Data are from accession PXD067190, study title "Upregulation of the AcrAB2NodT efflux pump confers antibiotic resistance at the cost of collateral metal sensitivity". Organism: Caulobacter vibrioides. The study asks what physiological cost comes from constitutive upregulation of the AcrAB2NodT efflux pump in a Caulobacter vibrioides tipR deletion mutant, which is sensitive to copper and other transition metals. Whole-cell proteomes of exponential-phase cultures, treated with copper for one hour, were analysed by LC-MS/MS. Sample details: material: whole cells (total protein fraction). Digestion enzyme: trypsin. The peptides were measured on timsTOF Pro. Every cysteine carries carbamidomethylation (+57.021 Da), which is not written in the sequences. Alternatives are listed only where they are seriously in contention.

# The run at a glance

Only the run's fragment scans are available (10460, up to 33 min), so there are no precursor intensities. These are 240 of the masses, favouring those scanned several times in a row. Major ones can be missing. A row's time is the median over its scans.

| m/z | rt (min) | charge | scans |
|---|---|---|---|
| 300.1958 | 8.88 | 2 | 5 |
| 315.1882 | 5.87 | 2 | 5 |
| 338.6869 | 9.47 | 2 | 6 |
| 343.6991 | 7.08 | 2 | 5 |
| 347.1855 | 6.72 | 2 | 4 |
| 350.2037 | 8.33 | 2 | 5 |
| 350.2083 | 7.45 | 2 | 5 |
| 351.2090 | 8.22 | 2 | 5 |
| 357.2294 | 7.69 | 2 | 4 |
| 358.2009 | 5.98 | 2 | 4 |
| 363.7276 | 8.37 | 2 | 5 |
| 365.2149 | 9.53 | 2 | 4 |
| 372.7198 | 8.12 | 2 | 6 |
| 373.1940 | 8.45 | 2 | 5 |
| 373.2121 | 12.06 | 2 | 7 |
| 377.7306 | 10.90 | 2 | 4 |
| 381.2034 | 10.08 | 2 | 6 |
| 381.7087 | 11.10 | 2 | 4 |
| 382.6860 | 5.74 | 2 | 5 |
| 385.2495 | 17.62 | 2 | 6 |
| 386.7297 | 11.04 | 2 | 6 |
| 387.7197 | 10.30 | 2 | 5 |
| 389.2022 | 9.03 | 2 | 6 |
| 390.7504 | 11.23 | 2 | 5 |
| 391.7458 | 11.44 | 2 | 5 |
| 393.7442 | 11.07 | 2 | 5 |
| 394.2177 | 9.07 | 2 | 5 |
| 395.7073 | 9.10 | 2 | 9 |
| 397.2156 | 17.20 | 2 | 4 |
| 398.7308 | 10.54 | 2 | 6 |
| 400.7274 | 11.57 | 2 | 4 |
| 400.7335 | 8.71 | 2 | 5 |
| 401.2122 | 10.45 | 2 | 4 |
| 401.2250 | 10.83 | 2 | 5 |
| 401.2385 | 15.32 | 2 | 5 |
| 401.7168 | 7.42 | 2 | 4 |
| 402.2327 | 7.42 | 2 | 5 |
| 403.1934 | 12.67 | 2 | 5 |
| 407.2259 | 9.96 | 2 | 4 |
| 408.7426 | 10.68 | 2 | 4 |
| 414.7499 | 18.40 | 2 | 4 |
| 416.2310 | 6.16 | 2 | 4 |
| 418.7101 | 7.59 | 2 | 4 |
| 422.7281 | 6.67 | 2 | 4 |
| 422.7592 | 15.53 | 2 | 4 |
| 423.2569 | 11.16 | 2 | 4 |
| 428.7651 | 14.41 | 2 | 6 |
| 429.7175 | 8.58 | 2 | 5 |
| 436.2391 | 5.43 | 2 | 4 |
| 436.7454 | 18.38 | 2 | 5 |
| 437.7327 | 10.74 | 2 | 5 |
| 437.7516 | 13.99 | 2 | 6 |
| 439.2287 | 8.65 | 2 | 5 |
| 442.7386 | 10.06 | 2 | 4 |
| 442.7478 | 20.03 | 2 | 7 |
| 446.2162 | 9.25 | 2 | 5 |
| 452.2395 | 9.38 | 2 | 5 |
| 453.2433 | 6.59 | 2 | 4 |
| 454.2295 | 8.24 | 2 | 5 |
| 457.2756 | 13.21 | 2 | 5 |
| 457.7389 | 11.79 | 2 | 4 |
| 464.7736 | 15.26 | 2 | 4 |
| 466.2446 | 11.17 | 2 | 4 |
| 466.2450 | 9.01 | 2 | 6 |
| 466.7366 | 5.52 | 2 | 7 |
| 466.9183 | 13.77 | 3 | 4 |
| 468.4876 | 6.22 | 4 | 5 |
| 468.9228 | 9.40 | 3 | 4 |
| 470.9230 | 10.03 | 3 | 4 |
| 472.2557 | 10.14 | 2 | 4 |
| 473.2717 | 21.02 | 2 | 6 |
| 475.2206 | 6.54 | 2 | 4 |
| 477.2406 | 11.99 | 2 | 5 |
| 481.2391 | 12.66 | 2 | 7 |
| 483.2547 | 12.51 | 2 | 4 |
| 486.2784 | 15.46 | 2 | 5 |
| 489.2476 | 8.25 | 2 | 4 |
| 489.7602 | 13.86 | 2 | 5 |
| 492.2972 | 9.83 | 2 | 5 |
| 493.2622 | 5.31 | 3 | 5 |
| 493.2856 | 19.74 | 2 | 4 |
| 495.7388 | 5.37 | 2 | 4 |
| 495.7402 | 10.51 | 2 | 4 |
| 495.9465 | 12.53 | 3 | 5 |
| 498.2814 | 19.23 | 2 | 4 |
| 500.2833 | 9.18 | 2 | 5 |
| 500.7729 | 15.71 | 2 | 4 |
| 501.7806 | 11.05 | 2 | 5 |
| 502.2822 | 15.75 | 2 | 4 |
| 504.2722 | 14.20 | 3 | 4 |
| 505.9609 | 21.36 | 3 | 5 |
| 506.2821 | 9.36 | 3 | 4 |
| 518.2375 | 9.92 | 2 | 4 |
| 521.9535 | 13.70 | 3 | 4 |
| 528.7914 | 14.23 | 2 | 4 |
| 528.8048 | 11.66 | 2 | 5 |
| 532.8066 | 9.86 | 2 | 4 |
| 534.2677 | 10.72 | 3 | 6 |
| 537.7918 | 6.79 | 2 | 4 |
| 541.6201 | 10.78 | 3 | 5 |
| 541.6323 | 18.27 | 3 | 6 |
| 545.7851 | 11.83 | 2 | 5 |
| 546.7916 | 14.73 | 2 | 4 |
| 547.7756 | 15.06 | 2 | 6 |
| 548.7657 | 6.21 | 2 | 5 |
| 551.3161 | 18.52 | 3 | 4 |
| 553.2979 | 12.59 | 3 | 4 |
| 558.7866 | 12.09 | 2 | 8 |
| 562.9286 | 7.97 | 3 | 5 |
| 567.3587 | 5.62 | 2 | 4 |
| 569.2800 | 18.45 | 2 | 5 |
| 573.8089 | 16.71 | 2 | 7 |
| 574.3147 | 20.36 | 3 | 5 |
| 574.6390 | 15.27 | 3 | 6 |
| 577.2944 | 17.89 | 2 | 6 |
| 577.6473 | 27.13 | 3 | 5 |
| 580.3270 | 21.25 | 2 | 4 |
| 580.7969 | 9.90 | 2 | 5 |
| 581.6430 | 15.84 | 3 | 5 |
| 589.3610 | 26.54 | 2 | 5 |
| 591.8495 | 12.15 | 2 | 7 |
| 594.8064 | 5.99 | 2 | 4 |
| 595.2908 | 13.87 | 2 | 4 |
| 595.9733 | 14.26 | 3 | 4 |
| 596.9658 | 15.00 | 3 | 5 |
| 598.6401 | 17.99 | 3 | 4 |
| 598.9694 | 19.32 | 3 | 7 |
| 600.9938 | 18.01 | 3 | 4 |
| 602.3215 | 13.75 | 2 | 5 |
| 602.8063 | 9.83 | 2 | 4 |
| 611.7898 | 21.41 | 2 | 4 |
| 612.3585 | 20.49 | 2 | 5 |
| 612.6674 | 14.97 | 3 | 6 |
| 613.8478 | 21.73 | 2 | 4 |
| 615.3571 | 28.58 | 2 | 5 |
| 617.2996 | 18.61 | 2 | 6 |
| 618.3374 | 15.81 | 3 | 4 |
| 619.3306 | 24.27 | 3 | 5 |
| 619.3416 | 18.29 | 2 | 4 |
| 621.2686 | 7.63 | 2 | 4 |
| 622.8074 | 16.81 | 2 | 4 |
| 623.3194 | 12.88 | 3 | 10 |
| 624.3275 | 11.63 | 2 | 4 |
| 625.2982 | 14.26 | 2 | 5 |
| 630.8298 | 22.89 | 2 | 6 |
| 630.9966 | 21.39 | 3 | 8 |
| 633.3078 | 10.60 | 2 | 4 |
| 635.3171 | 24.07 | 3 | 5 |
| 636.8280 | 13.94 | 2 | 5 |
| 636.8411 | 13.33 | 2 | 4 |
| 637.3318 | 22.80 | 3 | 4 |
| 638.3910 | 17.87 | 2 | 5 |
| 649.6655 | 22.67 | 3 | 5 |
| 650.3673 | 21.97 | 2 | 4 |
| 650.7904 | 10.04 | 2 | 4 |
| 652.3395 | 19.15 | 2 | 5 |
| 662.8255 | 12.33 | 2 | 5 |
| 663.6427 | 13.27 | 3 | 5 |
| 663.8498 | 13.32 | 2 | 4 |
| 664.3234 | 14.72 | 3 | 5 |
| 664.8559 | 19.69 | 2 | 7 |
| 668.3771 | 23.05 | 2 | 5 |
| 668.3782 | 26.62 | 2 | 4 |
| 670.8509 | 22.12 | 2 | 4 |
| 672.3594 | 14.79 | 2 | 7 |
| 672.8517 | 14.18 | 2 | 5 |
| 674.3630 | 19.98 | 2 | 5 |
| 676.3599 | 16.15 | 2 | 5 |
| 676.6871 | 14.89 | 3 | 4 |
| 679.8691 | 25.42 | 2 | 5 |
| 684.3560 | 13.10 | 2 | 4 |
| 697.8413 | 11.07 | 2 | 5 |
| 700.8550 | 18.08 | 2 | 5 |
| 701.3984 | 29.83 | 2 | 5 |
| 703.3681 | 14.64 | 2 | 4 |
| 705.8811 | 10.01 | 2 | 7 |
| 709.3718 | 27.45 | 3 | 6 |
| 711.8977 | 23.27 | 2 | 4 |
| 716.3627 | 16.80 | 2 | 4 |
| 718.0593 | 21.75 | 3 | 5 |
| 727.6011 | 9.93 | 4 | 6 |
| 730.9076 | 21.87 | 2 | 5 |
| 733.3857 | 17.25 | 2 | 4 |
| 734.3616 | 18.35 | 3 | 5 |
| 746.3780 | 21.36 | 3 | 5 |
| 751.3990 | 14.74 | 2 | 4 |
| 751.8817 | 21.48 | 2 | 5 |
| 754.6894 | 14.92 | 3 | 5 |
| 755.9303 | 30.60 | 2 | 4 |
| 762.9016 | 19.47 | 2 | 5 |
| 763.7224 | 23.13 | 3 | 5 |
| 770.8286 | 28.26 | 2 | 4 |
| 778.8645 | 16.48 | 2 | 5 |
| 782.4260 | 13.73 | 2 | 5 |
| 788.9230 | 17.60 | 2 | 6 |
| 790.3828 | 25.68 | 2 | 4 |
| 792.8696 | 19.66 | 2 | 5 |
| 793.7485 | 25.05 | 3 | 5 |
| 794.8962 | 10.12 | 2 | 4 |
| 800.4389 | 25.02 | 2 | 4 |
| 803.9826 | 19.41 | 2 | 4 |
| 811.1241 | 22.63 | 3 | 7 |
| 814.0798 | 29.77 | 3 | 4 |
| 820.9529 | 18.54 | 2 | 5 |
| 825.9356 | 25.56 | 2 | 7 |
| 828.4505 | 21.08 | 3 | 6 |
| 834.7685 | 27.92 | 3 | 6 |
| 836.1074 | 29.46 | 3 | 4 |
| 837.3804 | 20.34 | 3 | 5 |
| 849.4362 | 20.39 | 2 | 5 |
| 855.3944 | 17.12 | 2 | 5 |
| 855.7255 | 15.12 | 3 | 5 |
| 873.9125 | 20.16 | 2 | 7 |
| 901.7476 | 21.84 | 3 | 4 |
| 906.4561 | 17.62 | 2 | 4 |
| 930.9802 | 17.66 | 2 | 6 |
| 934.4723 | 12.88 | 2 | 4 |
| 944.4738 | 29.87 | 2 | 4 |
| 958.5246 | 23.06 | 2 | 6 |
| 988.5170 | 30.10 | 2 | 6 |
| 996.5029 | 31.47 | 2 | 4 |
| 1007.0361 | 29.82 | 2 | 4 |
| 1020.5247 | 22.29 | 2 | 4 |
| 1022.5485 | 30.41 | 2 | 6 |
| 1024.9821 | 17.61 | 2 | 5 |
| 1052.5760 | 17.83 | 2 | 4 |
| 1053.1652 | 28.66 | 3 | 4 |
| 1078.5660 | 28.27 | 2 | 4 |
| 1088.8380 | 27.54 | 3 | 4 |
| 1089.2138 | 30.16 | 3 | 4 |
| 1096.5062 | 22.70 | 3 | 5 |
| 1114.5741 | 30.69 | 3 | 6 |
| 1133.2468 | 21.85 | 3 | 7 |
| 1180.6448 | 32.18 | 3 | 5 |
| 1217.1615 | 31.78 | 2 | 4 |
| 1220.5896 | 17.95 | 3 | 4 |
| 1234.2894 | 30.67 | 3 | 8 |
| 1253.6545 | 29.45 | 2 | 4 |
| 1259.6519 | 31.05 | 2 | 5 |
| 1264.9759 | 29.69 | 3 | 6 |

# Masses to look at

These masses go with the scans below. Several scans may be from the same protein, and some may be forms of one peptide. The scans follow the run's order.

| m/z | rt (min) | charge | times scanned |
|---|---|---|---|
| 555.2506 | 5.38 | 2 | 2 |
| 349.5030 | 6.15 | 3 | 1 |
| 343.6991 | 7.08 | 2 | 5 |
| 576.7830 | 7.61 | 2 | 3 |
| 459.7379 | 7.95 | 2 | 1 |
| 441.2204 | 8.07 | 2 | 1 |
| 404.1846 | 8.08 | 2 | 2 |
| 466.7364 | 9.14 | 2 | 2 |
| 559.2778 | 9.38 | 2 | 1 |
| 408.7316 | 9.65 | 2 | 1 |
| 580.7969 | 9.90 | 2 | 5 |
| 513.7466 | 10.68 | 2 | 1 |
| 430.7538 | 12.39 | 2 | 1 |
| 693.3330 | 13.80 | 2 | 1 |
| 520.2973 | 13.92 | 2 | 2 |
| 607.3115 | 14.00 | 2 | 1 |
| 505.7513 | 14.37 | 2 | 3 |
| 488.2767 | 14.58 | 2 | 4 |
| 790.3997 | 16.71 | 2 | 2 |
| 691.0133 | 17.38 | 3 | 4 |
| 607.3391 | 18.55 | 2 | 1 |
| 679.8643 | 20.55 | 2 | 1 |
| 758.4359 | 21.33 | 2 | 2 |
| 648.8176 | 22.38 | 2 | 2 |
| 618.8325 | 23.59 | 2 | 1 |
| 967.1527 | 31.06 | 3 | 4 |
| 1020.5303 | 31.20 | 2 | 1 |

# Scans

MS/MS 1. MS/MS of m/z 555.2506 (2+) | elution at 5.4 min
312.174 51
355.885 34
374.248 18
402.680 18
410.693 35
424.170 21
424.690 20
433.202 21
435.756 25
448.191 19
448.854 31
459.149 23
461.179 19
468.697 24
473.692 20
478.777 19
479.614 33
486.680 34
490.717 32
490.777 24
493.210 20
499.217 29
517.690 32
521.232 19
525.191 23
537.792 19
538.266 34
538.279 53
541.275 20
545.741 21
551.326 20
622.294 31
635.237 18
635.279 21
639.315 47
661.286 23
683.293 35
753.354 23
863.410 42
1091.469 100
Best candidate: (ac)-ADQNTPEHR
P(correct): 0.99
Not ruled out: -
What each peak is:
y2	312.174
y4	538.279
y5-NH3	622.294
y5	639.315
y6	753.354
y7-H2O	863.410

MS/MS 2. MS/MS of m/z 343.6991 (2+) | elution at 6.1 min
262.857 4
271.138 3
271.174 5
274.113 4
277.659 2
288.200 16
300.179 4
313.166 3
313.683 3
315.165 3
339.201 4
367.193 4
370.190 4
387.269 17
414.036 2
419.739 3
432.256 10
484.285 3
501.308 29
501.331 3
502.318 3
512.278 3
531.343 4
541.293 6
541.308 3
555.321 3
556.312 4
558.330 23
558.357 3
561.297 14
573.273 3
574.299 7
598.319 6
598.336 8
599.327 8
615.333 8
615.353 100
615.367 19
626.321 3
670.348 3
Best candidate: AGGNVIR
P(correct): 0.99
Not ruled out: -
What each peak is:
internal GNV	271.138
y2-NH3	271.174
y2	288.200
y3	387.269
y4-NH3	484.285
y4	501.308
b6	512.278
y5-NH3	541.308
y5	558.330
y6-NH3	598.319
y6	615.353

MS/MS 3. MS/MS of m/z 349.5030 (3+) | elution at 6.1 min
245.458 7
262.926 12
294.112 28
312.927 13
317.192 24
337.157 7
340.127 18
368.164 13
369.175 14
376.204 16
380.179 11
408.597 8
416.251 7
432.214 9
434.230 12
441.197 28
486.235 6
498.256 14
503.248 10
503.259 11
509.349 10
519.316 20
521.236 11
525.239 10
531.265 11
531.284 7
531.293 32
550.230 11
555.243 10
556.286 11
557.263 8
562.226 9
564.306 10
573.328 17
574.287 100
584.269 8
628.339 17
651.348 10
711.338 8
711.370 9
Best candidate: SFTHAADAAR
P(correct): 0.90
Not ruled out: -
What each peak is:
y3	317.192
y4	432.214
y5-NH3	486.235
y5	503.259
y6-H2O	556.286
y6-NH3	557.263
y6	574.287

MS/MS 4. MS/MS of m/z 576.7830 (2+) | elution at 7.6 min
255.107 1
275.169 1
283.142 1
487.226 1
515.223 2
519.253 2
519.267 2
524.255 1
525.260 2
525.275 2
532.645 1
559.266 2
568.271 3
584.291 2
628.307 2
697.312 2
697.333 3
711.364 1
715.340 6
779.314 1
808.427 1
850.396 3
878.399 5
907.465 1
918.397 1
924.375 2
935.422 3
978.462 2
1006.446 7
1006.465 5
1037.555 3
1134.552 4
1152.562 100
Best candidate: DRNELSYGAK
P(correct): 0.99
Not ruled out: -
What each peak is:
b2-NH3	255.107
y3	275.169
a4	487.226
b4	515.223
y9^2	519.267
y5	525.260
p-NH3^2	568.271
b5	628.307
b6-H2O	697.333
b6	715.340
b7	878.399
b8-NH3	918.397
b8	935.422
a9	978.462
b9	1006.465
y9	1037.555
p	1152.562

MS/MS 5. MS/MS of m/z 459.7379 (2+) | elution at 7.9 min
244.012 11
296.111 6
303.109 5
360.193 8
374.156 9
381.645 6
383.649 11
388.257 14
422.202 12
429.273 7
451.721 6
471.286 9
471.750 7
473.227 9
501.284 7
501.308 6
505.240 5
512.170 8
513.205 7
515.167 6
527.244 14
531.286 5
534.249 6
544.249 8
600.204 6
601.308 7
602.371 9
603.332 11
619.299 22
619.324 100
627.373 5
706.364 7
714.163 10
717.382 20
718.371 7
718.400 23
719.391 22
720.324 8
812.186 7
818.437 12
Best candidate: EAVCAAAVK
P(correct): 0.90
Not ruled out: -
What each peak is:
y4	388.257
b5-H2O	513.205
y6	619.324
y7	718.400

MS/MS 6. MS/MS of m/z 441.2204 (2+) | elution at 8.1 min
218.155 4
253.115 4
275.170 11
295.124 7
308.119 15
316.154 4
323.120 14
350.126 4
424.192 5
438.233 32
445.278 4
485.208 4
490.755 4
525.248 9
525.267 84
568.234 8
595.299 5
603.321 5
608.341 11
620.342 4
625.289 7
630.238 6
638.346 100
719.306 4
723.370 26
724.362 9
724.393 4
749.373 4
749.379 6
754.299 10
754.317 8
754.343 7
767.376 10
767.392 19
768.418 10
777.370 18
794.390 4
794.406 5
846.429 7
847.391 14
Best candidate: NELSYGAK
P(correct): 0.99
Not ruled out: -
What each peak is:
y3	275.170
y4	438.233
y5	525.267
y6-H2O	620.342
y6	638.346
y7-H2O	749.379
y7	767.392

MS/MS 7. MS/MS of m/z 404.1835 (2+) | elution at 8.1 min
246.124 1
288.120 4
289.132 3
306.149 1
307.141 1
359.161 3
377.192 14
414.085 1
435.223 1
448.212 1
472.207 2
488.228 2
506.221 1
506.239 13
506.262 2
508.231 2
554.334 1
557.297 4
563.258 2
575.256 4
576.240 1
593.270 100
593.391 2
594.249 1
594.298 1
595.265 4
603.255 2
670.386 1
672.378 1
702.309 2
Best candidate: DVSEAMR
P(correct): 0.95
Not ruled out: -
What each peak is:
internal SEA	288.120
y2-NH3	289.132
y3	377.192
y4-H2O	488.228
y4	506.239
y5-H2O	575.256
y5-NH3	576.240
y5	593.270

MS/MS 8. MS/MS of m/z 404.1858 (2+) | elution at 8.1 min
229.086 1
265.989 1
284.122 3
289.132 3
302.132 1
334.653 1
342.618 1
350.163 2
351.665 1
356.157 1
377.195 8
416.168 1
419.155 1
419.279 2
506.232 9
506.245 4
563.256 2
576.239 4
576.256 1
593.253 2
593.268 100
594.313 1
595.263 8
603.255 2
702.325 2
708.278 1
The same precursor as scan 7 and at about the same time. The peaks in common include scan 7's y3, y4 and y5.
Best candidate: DVSEAMR
P(correct): 0.90
Not ruled out: -
What each peak is:
b3-H2O	284.122
y2-NH3	289.132
b3	302.132
y3	377.195
y4	506.245
y5-NH3	576.239
y5	593.268

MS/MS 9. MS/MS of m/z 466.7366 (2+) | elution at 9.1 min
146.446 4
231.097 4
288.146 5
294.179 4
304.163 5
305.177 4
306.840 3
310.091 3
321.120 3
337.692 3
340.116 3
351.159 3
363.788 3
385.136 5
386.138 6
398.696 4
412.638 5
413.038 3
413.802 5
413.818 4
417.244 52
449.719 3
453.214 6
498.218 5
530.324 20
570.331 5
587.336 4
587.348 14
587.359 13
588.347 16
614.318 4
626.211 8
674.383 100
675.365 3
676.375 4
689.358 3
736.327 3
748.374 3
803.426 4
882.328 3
Best candidate: EESGIIER
P(correct): 0.99
Not ruled out: -
What each peak is:
a2	231.097
y5^2	294.179
y2	304.163
y6^2	337.692
b4-H2O	385.136
y3	417.244
b5-H2O	498.218
y4	530.324
y5-NH3	570.331
y5	587.348
y6	674.383
y7	803.426

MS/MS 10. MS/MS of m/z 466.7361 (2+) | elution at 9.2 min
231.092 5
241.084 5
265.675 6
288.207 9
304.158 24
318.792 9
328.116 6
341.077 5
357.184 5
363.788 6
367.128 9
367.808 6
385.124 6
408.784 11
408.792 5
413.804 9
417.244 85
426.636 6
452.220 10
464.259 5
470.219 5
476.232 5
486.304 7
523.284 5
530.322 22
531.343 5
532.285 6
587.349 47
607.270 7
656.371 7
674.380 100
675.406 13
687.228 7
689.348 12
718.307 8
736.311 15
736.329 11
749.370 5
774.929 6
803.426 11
Same precursor as scan 9 and at about the same time. Shared peaks include scan 9's y2, y3, y4, y5, y6 and y7.
Best candidate: EESGIIER
P(correct): 0.99
Not ruled out: -
What each peak is:
b2-H2O	241.084
y2	304.158
b3-H2O	328.116
y3	417.244
y4	530.322
y5	587.349
y6-H2O	656.371
y6	674.380
y7	803.426

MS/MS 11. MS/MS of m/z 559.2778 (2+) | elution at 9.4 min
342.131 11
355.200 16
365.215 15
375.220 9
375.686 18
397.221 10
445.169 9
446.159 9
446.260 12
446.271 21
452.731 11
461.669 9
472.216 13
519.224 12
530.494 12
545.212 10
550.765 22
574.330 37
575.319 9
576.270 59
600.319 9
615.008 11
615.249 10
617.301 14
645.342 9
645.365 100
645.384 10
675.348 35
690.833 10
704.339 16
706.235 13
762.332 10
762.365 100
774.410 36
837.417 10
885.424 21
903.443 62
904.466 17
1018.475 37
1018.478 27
Best candidate: VDEEAQALSR
P(correct): 0.99
Not ruled out: -
What each peak is:
y4	446.271
p-NH3^2	550.765
y5	574.330
y6	645.365
y7	774.410
y8	903.443
y9	1018.478

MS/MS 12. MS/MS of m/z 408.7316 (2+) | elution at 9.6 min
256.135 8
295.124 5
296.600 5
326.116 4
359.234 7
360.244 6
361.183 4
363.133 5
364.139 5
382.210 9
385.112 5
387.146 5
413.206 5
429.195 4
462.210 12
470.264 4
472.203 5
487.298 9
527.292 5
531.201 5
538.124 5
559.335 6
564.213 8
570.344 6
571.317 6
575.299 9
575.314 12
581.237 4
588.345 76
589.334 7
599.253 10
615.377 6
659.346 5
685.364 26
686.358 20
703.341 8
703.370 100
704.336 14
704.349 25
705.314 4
Best candidate: LDTQIAR
P(correct): 0.99
Not ruled out: -
What each peak is:
y3	359.234
y4-NH3	470.264
y4	487.298
y5-H2O	570.344
b5	571.317
y5	588.345
y6-H2O	685.364
y6-NH3	686.358
y6	703.370

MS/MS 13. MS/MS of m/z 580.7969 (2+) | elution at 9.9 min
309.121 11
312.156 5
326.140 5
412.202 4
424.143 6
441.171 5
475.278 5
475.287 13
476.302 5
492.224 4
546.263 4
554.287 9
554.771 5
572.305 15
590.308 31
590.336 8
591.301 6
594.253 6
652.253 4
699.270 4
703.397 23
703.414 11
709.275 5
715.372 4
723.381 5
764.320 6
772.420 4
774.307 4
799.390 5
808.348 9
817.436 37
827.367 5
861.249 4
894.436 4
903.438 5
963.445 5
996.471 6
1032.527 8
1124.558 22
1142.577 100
Best candidate: QSQNLDGTLGK
P(correct): 0.99
Not ruled out: -
What each peak is:
b3-H2O	326.140
b4-NH3	441.171
y5	475.287
y6-H2O	572.305
y6	590.308
y7	703.397
y8	817.436
b10-H2O	996.471
y10	1032.527

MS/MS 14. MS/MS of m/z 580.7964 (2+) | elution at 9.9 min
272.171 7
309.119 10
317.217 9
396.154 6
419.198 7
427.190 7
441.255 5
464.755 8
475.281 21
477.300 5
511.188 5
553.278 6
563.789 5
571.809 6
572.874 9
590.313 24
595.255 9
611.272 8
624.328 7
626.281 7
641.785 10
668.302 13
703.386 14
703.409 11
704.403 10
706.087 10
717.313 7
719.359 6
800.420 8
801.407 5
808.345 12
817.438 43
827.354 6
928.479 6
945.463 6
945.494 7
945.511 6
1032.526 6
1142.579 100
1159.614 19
The same precursor as scan 13 and at about the same time. Recurring here: that scan's y5, y6, y8 and y10.
Best candidate: QSQNLDGTLGK
P(correct): 0.99
Not ruled out: -
What each peak is:
y3	317.217
y5	475.281
b5-H2O	553.278
y6	590.313
b6-H2O	668.302
y8-NH3	800.420
y8	817.438
b8-NH3	827.354
y9-NH3	928.479
y9	945.494
y10	1032.526

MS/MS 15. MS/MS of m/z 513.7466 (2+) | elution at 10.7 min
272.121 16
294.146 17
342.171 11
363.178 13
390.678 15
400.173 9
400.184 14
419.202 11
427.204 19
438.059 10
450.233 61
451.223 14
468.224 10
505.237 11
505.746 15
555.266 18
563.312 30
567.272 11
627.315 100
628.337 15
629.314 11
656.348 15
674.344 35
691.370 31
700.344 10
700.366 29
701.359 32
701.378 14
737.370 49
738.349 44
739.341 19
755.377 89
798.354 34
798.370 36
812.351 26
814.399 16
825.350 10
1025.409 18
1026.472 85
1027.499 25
Best candidate: GDVQIGYM(ox)K
P(correct): 0.90
Not ruled out: -
What each peak is:
b3	272.121
y2	294.146
b4	400.184
y4-CH4SO	450.233
p-NH3^2	505.237
y5	627.315
y6-NH3	738.349
y6	755.377

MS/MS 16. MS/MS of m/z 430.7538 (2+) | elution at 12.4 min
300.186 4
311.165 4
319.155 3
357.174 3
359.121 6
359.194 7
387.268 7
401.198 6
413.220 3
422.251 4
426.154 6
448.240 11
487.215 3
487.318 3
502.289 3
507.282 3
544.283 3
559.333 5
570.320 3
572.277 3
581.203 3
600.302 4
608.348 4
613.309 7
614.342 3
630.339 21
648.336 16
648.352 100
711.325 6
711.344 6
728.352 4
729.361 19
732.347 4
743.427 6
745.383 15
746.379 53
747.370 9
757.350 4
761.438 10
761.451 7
Best candidate: unidentified

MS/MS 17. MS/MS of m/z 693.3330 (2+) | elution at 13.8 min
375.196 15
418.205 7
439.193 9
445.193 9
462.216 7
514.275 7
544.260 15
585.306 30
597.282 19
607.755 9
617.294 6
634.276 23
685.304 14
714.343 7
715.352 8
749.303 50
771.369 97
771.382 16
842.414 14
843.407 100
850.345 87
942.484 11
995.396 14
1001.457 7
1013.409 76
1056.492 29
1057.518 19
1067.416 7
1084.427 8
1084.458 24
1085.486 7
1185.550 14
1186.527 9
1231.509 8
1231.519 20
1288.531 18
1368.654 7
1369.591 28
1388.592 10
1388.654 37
Best candidate: SLEDVAGEAGANPR
P(correct): 0.99
Not ruled out: -
What each peak is:
b4	445.193
y5	514.275
b5	544.260
y6	585.306
b6-H2O	597.282
y7	714.343
y8	771.369
y9	842.414
y11	1056.492
y12	1185.550

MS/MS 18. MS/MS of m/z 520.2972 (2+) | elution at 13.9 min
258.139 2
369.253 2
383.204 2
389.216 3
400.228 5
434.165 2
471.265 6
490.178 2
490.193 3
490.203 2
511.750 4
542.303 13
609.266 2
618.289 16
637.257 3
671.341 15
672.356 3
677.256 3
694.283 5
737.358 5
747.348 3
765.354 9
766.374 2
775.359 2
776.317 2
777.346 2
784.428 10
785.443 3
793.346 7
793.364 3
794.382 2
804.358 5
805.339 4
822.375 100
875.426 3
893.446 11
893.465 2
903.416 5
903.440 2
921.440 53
Best candidate: AAILEAAPGAR
P(correct): 0.99
Not ruled out: -
What each peak is:
b4	369.253
y4-NH3	383.204
y4	400.228
y5	471.265
y6	542.303
y7	671.341
y8	784.428

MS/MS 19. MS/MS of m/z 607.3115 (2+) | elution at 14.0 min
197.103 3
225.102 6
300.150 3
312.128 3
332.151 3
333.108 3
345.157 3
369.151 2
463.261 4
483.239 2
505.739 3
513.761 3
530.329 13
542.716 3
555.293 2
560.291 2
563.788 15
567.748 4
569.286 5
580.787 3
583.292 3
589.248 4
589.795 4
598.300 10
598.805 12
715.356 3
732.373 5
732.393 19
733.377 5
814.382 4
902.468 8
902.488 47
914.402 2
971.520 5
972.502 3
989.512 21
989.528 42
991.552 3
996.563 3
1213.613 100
Best candidate: SHSGISDELLR
P(correct): 0.99
Not ruled out: -
What each peak is:
a2	197.103
b2	225.102
b3	312.128
b4	369.151
y4	530.329
y10-NH3^2	555.293
y10^2	563.788
p-H2O^2	598.300
p-NH3^2	598.805
y6-NH3	715.356
y6	732.393
y8	902.488
y9-H2O	971.520
y9-NH3	972.502
y9	989.528
p	1213.613

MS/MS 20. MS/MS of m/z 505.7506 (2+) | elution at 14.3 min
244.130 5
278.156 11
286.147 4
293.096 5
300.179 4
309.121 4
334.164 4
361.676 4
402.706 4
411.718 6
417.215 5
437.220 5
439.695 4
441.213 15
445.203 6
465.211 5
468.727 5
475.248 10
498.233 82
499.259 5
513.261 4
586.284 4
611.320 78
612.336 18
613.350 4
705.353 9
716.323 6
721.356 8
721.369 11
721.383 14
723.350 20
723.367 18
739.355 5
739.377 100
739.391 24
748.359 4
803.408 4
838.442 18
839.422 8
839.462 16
Relative to scan 15, this peptide measures about 15.99 Da lighter. Moved by the same mass: scan 15's y2 to 278.156, y5 to 611.320, y6 to 739.377.
Best candidate: GDVQIGYMK
P(correct): 0.99
Not ruled out: -
What each peak is:
a3	244.130
y2	278.156
y6-NH3^2	361.676
y3	441.213
internal IGYM	465.211
y8-NH3^2	468.727
y4	498.233
b5	513.261
y5	611.320
b7-NH3	716.323
y6	739.377
y7	838.442

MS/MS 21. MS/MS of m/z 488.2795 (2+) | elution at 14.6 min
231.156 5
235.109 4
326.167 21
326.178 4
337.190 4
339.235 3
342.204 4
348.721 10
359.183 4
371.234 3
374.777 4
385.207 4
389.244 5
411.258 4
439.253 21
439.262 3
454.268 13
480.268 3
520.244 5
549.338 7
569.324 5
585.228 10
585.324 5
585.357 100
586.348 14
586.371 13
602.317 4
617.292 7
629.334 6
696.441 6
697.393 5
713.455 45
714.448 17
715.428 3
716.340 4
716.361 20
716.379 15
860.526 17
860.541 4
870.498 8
Best candidate: DFKPVELK
P(correct): 0.99
Not ruled out: -
What each peak is:
a2	235.109
internal VEL	342.204
y6-NH3^2	348.721
y3-H2O	371.234
y3	389.244
internal PVEL	439.253
internal KPVE	454.268
y5	585.357
y6-NH3	696.441
y6	713.455
b6	716.361
y7	860.526

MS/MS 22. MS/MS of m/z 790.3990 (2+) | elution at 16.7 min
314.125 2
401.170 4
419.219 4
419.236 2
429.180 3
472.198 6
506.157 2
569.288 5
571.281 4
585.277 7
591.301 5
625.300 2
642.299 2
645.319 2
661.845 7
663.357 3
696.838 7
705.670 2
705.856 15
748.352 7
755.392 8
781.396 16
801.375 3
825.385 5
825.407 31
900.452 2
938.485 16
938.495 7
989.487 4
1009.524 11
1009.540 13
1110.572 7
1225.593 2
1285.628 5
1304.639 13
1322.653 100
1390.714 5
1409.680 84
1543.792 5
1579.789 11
Best candidate: AVSPDTAIYATATGNK
P(correct): 0.99
Not ruled out: -
What each peak is:
y4	419.219
b6	571.281
y6	591.301
b7	642.299
y7-NH3	645.319
y13^2	661.845
y14-NH3^2	696.838
b8	755.392
p-H2O^2	781.396
y8	825.407
b9-H2O	900.452
y9	938.495
b10	989.487
y10	1009.524
y11	1110.572
y12	1225.593
y13-H2O	1304.639
y13	1322.653
y14	1409.680
p	1579.789

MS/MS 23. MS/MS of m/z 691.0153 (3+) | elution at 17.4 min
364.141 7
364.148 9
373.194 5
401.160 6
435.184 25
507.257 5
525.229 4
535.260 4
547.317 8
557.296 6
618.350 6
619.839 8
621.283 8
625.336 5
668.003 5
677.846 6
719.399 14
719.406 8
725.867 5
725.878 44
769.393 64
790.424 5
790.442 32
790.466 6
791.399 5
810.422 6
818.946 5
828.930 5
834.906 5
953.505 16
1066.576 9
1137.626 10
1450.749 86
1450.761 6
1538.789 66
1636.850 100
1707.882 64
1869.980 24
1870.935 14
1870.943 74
Best candidate: AEYAVSPDTAIYATATGNKK
P(correct): 0.99
Not ruled out: -
What each peak is:
b3	364.148
b4	435.184
y5	547.317
y6	618.350
y12^2	619.839
b6	621.283
y7	719.406
y14^2	725.878
y15^2	769.393
y8	790.442
y16-NH3^2	810.422
y9	953.505
y10	1066.576
y11	1137.626
y14	1450.749
y16	1636.850
y17	1707.882
y18	1870.943

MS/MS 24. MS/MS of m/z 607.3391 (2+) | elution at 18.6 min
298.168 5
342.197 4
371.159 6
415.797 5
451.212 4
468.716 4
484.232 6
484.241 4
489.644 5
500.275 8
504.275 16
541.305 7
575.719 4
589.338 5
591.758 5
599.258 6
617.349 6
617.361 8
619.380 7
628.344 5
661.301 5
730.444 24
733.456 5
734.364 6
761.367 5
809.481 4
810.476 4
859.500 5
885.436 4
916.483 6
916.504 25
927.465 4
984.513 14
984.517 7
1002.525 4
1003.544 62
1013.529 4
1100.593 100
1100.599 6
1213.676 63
Best candidate: LPSGEILVTER
P(correct): 0.99
Not ruled out: -
What each peak is:
internal PSGE	371.159
b5	484.241
y4	504.275
y5	617.361
y6	730.444
b8	809.481
y7	859.500
y8	916.504
y9	1003.544
y10	1100.593
p	1213.676

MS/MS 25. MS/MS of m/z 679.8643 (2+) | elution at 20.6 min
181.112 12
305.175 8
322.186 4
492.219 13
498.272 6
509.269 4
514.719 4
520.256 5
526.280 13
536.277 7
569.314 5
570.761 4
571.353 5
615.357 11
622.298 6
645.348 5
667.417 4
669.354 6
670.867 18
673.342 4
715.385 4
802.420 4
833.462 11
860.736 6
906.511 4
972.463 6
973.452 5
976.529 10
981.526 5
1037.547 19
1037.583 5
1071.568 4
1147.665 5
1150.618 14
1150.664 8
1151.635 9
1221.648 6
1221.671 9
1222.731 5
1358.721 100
Best candidate: HALGFFAGGNVIR
P(correct): 0.99
Not ruled out: -
What each peak is:
b3	322.186
b5	526.280
b11^2	536.277
y6	615.357
a6	645.348
p-H2O^2	670.867
b6	673.342
y8	833.462
b10	972.463
y10	1037.547
y11	1150.618
y12	1221.671
p	1358.721

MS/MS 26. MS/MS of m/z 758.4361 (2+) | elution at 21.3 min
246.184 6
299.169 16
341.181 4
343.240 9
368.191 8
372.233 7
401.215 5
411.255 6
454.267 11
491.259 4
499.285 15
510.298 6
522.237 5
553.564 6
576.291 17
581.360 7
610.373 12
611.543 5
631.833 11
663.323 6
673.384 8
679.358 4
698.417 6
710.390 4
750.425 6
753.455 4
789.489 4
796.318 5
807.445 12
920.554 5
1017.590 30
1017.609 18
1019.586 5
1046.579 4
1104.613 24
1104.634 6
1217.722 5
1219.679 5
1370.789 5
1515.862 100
Best candidate: AVQISPLPHMPVVK
P(correct): 0.99
Not ruled out: -
What each peak is:
y2	246.184
b3	299.169
b5	499.285
internal PLPHM	576.291
y12^2	673.384
y6	710.390
y7	807.445
y8	920.554
y9	1017.590
y10	1104.613
y11	1217.722
p	1515.862

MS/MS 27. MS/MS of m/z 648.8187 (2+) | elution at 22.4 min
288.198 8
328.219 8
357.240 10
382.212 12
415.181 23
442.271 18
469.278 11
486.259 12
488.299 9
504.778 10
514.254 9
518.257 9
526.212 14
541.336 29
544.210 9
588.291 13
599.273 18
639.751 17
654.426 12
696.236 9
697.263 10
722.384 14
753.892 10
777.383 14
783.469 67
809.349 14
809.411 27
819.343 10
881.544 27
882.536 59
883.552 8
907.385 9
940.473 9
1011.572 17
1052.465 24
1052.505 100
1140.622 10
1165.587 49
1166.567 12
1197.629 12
Best candidate: MIGGESSFMPLK
P(correct): 0.90
Not ruled out: -
What each peak is:
y4	488.299
y6	722.384
b8	809.349
y7	809.411
y10	1052.505
y11	1165.587

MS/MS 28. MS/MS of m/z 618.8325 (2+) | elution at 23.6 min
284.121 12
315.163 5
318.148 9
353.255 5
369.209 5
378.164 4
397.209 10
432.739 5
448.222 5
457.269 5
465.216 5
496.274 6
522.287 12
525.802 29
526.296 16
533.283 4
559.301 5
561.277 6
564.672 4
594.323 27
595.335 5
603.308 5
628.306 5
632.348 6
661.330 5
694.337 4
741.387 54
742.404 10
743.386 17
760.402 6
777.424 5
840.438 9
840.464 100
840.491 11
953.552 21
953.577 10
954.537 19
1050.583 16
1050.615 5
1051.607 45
Best candidate: DAPIVFAGYGVK
P(correct): 0.90
Not ruled out: -
What each peak is:
b3	284.121
b4	397.209
b5	496.274
y10^2	525.802
y6	594.323
y7	741.387
y8	840.464
y9	953.552
y10	1050.583

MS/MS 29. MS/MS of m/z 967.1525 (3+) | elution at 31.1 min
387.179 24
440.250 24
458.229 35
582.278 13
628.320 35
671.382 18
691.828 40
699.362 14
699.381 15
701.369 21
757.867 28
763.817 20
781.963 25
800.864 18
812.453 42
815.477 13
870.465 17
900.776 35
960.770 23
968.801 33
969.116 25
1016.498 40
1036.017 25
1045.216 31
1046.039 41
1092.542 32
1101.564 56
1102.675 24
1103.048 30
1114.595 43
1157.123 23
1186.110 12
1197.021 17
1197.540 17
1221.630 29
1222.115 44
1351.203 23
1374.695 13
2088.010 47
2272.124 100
Best candidate: SIQEAVALGSPGYIANTVGASIDHELMR
P(correct): 0.60
Not ruled out: anything else, 0.40
What each peak is:
b4	458.229
b6	628.320
b7	699.362
b8	812.453
y20-NH3^2	1036.017
y21-NH3^2	1092.542
y23^2	1186.110
y24^2	1221.630
y20	2088.010
y22	2272.124

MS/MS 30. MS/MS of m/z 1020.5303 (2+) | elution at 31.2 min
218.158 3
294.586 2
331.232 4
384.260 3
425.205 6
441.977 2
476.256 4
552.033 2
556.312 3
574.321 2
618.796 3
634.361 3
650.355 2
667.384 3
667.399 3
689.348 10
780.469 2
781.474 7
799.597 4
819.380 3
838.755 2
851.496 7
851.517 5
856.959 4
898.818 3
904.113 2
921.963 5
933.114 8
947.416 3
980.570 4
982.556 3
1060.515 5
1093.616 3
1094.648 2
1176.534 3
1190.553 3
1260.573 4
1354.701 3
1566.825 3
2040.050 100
Best candidate: VVEFVDEEIEALQHAIAK
P(correct): 0.99
Not ruled out: -
What each peak is:
y3	331.232
y4-H2O	384.260
b5-H2O	556.312
b5	574.321
y6-NH3	650.355
y6	667.384
b6	689.348
y7	780.469
y8	851.517
b9	1060.515
p	2040.050

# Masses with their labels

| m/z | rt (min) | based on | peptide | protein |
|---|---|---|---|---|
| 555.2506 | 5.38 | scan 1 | (ac)-ADQNTPEHR | tonB1 |
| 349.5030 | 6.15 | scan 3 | SFTHAADAAR | DUF883 domain-containing protein (A0A290N2D9) |
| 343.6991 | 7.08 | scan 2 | AGGNVIR | Outer membrane beta-barrel protein (Q9ABR3) |
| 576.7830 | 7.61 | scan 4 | DRNELSYGAK | Outer membrane beta-barrel protein (Q9ABR3) |
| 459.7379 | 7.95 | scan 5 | EAVCAAAVK | Acetyl/propionyl-CoA carboxylase, alpha subunit (Q9A6C6) |
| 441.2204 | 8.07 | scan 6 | NELSYGAK | Outer membrane beta-barrel protein (Q9ABR3) |
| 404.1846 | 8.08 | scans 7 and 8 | DVSEAMR | Outer membrane beta-barrel protein (Q9ABR3) |
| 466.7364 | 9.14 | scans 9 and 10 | EESGIIER | fur |
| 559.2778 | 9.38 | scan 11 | VDEEAQALSR | ribH2 |
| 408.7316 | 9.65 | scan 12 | LDTQIAR | Protein TolQ (A0A258D9D9) |
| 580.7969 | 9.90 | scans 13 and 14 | QSQNLDGTLGK | Glucose/Sorbosone dehydrogenase domain-containing protein (Q9A857) |
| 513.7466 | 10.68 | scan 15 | GDVQIGYM(ox)K | Outer membrane beta-barrel protein (Q9ABR3) |
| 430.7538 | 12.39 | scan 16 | no label | - |
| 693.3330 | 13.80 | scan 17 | SLEDVAGEAGANPR | Protein TolQ (A0A258D9D9) |
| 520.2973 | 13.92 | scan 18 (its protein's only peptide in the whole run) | AAILEAAPGAR | murE (rests on one peptide) |
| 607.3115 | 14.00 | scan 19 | SHSGISDELLR | ribH2 |
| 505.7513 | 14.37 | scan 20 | GDVQIGYMK | Outer membrane beta-barrel protein (Q9ABR3) |
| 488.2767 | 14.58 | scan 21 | DFKPVELK | M28-family zinc peptidase (A0A0H3CE84) |
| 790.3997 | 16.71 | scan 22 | AVSPDTAIYATATGNK | Outer membrane beta-barrel protein (Q9ABR3) |
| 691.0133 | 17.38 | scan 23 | AEYAVSPDTAIYATATGNKK | Outer membrane beta-barrel protein (Q9ABR3) |
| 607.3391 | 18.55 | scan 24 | LPSGEILVTER | Glucose/Sorbosone dehydrogenase domain-containing protein (Q9A857) |
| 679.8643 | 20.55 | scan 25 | HALGFFAGGNVIR | Outer membrane beta-barrel protein (Q9ABR3) |
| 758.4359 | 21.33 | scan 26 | AVQISPLPHMPVVK | Succinate dehydrogenase iron-sulfur subunit (Q9A2N1) |
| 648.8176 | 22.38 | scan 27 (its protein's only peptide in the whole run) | MIGGESSFMPLK | secY (rests on one peptide) |
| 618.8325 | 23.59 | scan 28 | DAPIVFAGYGVK | M28-family zinc peptidase (A0A0H3CE84) |
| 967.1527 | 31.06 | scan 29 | SIQEAVALGSPGYIANTVGASIDHELMR (uncertain) | Outer membrane beta-barrel protein (Q9ABR3), if the peptide is right |
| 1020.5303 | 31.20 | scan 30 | VVEFVDEEIEALQHAIAK | fur |

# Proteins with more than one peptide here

- Scans 2, 4, 6, 7, 8, 15, 20, 22, 23 and 25: 8 peptides of Outer membrane beta-barrel protein (CC_0163, Q9ABR3). These scans cover residues 135-147, 250-279 and 304-319 of its 457 residues. Scan 29 may belong here too.
- Scans 9, 10 and 30: 2 peptides of Ferric uptake regulation protein (fur, A0A258DEC5). These scans cover residues 62-69 and 98-115 of its 135 residues.
- Scans 11 and 19: 2 peptides of 6,7-dimethyl-8-ribityllumazine synthase 2 (ribH2, Q9A8J4). These scans cover residues 15-25 and 114-123 of its 154 residues.
- Scans 12 and 17: 2 peptides of Protein TolQ (B7Z12_07310, A0A258D9D9). These scans cover residues 67-80 and 119-125 of its 232 residues.
- Scans 13, 14 and 24: 2 peptides of Glucose/Sorbosone dehydrogenase domain-containing protein (CC_1507, Q9A857). These scans cover residues 80-90 and 211-221 of its 408 residues.
- Scans 21 and 28: 2 peptides of M28-family zinc peptidase (CCNA_03205, A0A0H3CE84). These scans cover residues 131-142 and 273-280 of its 550 residues.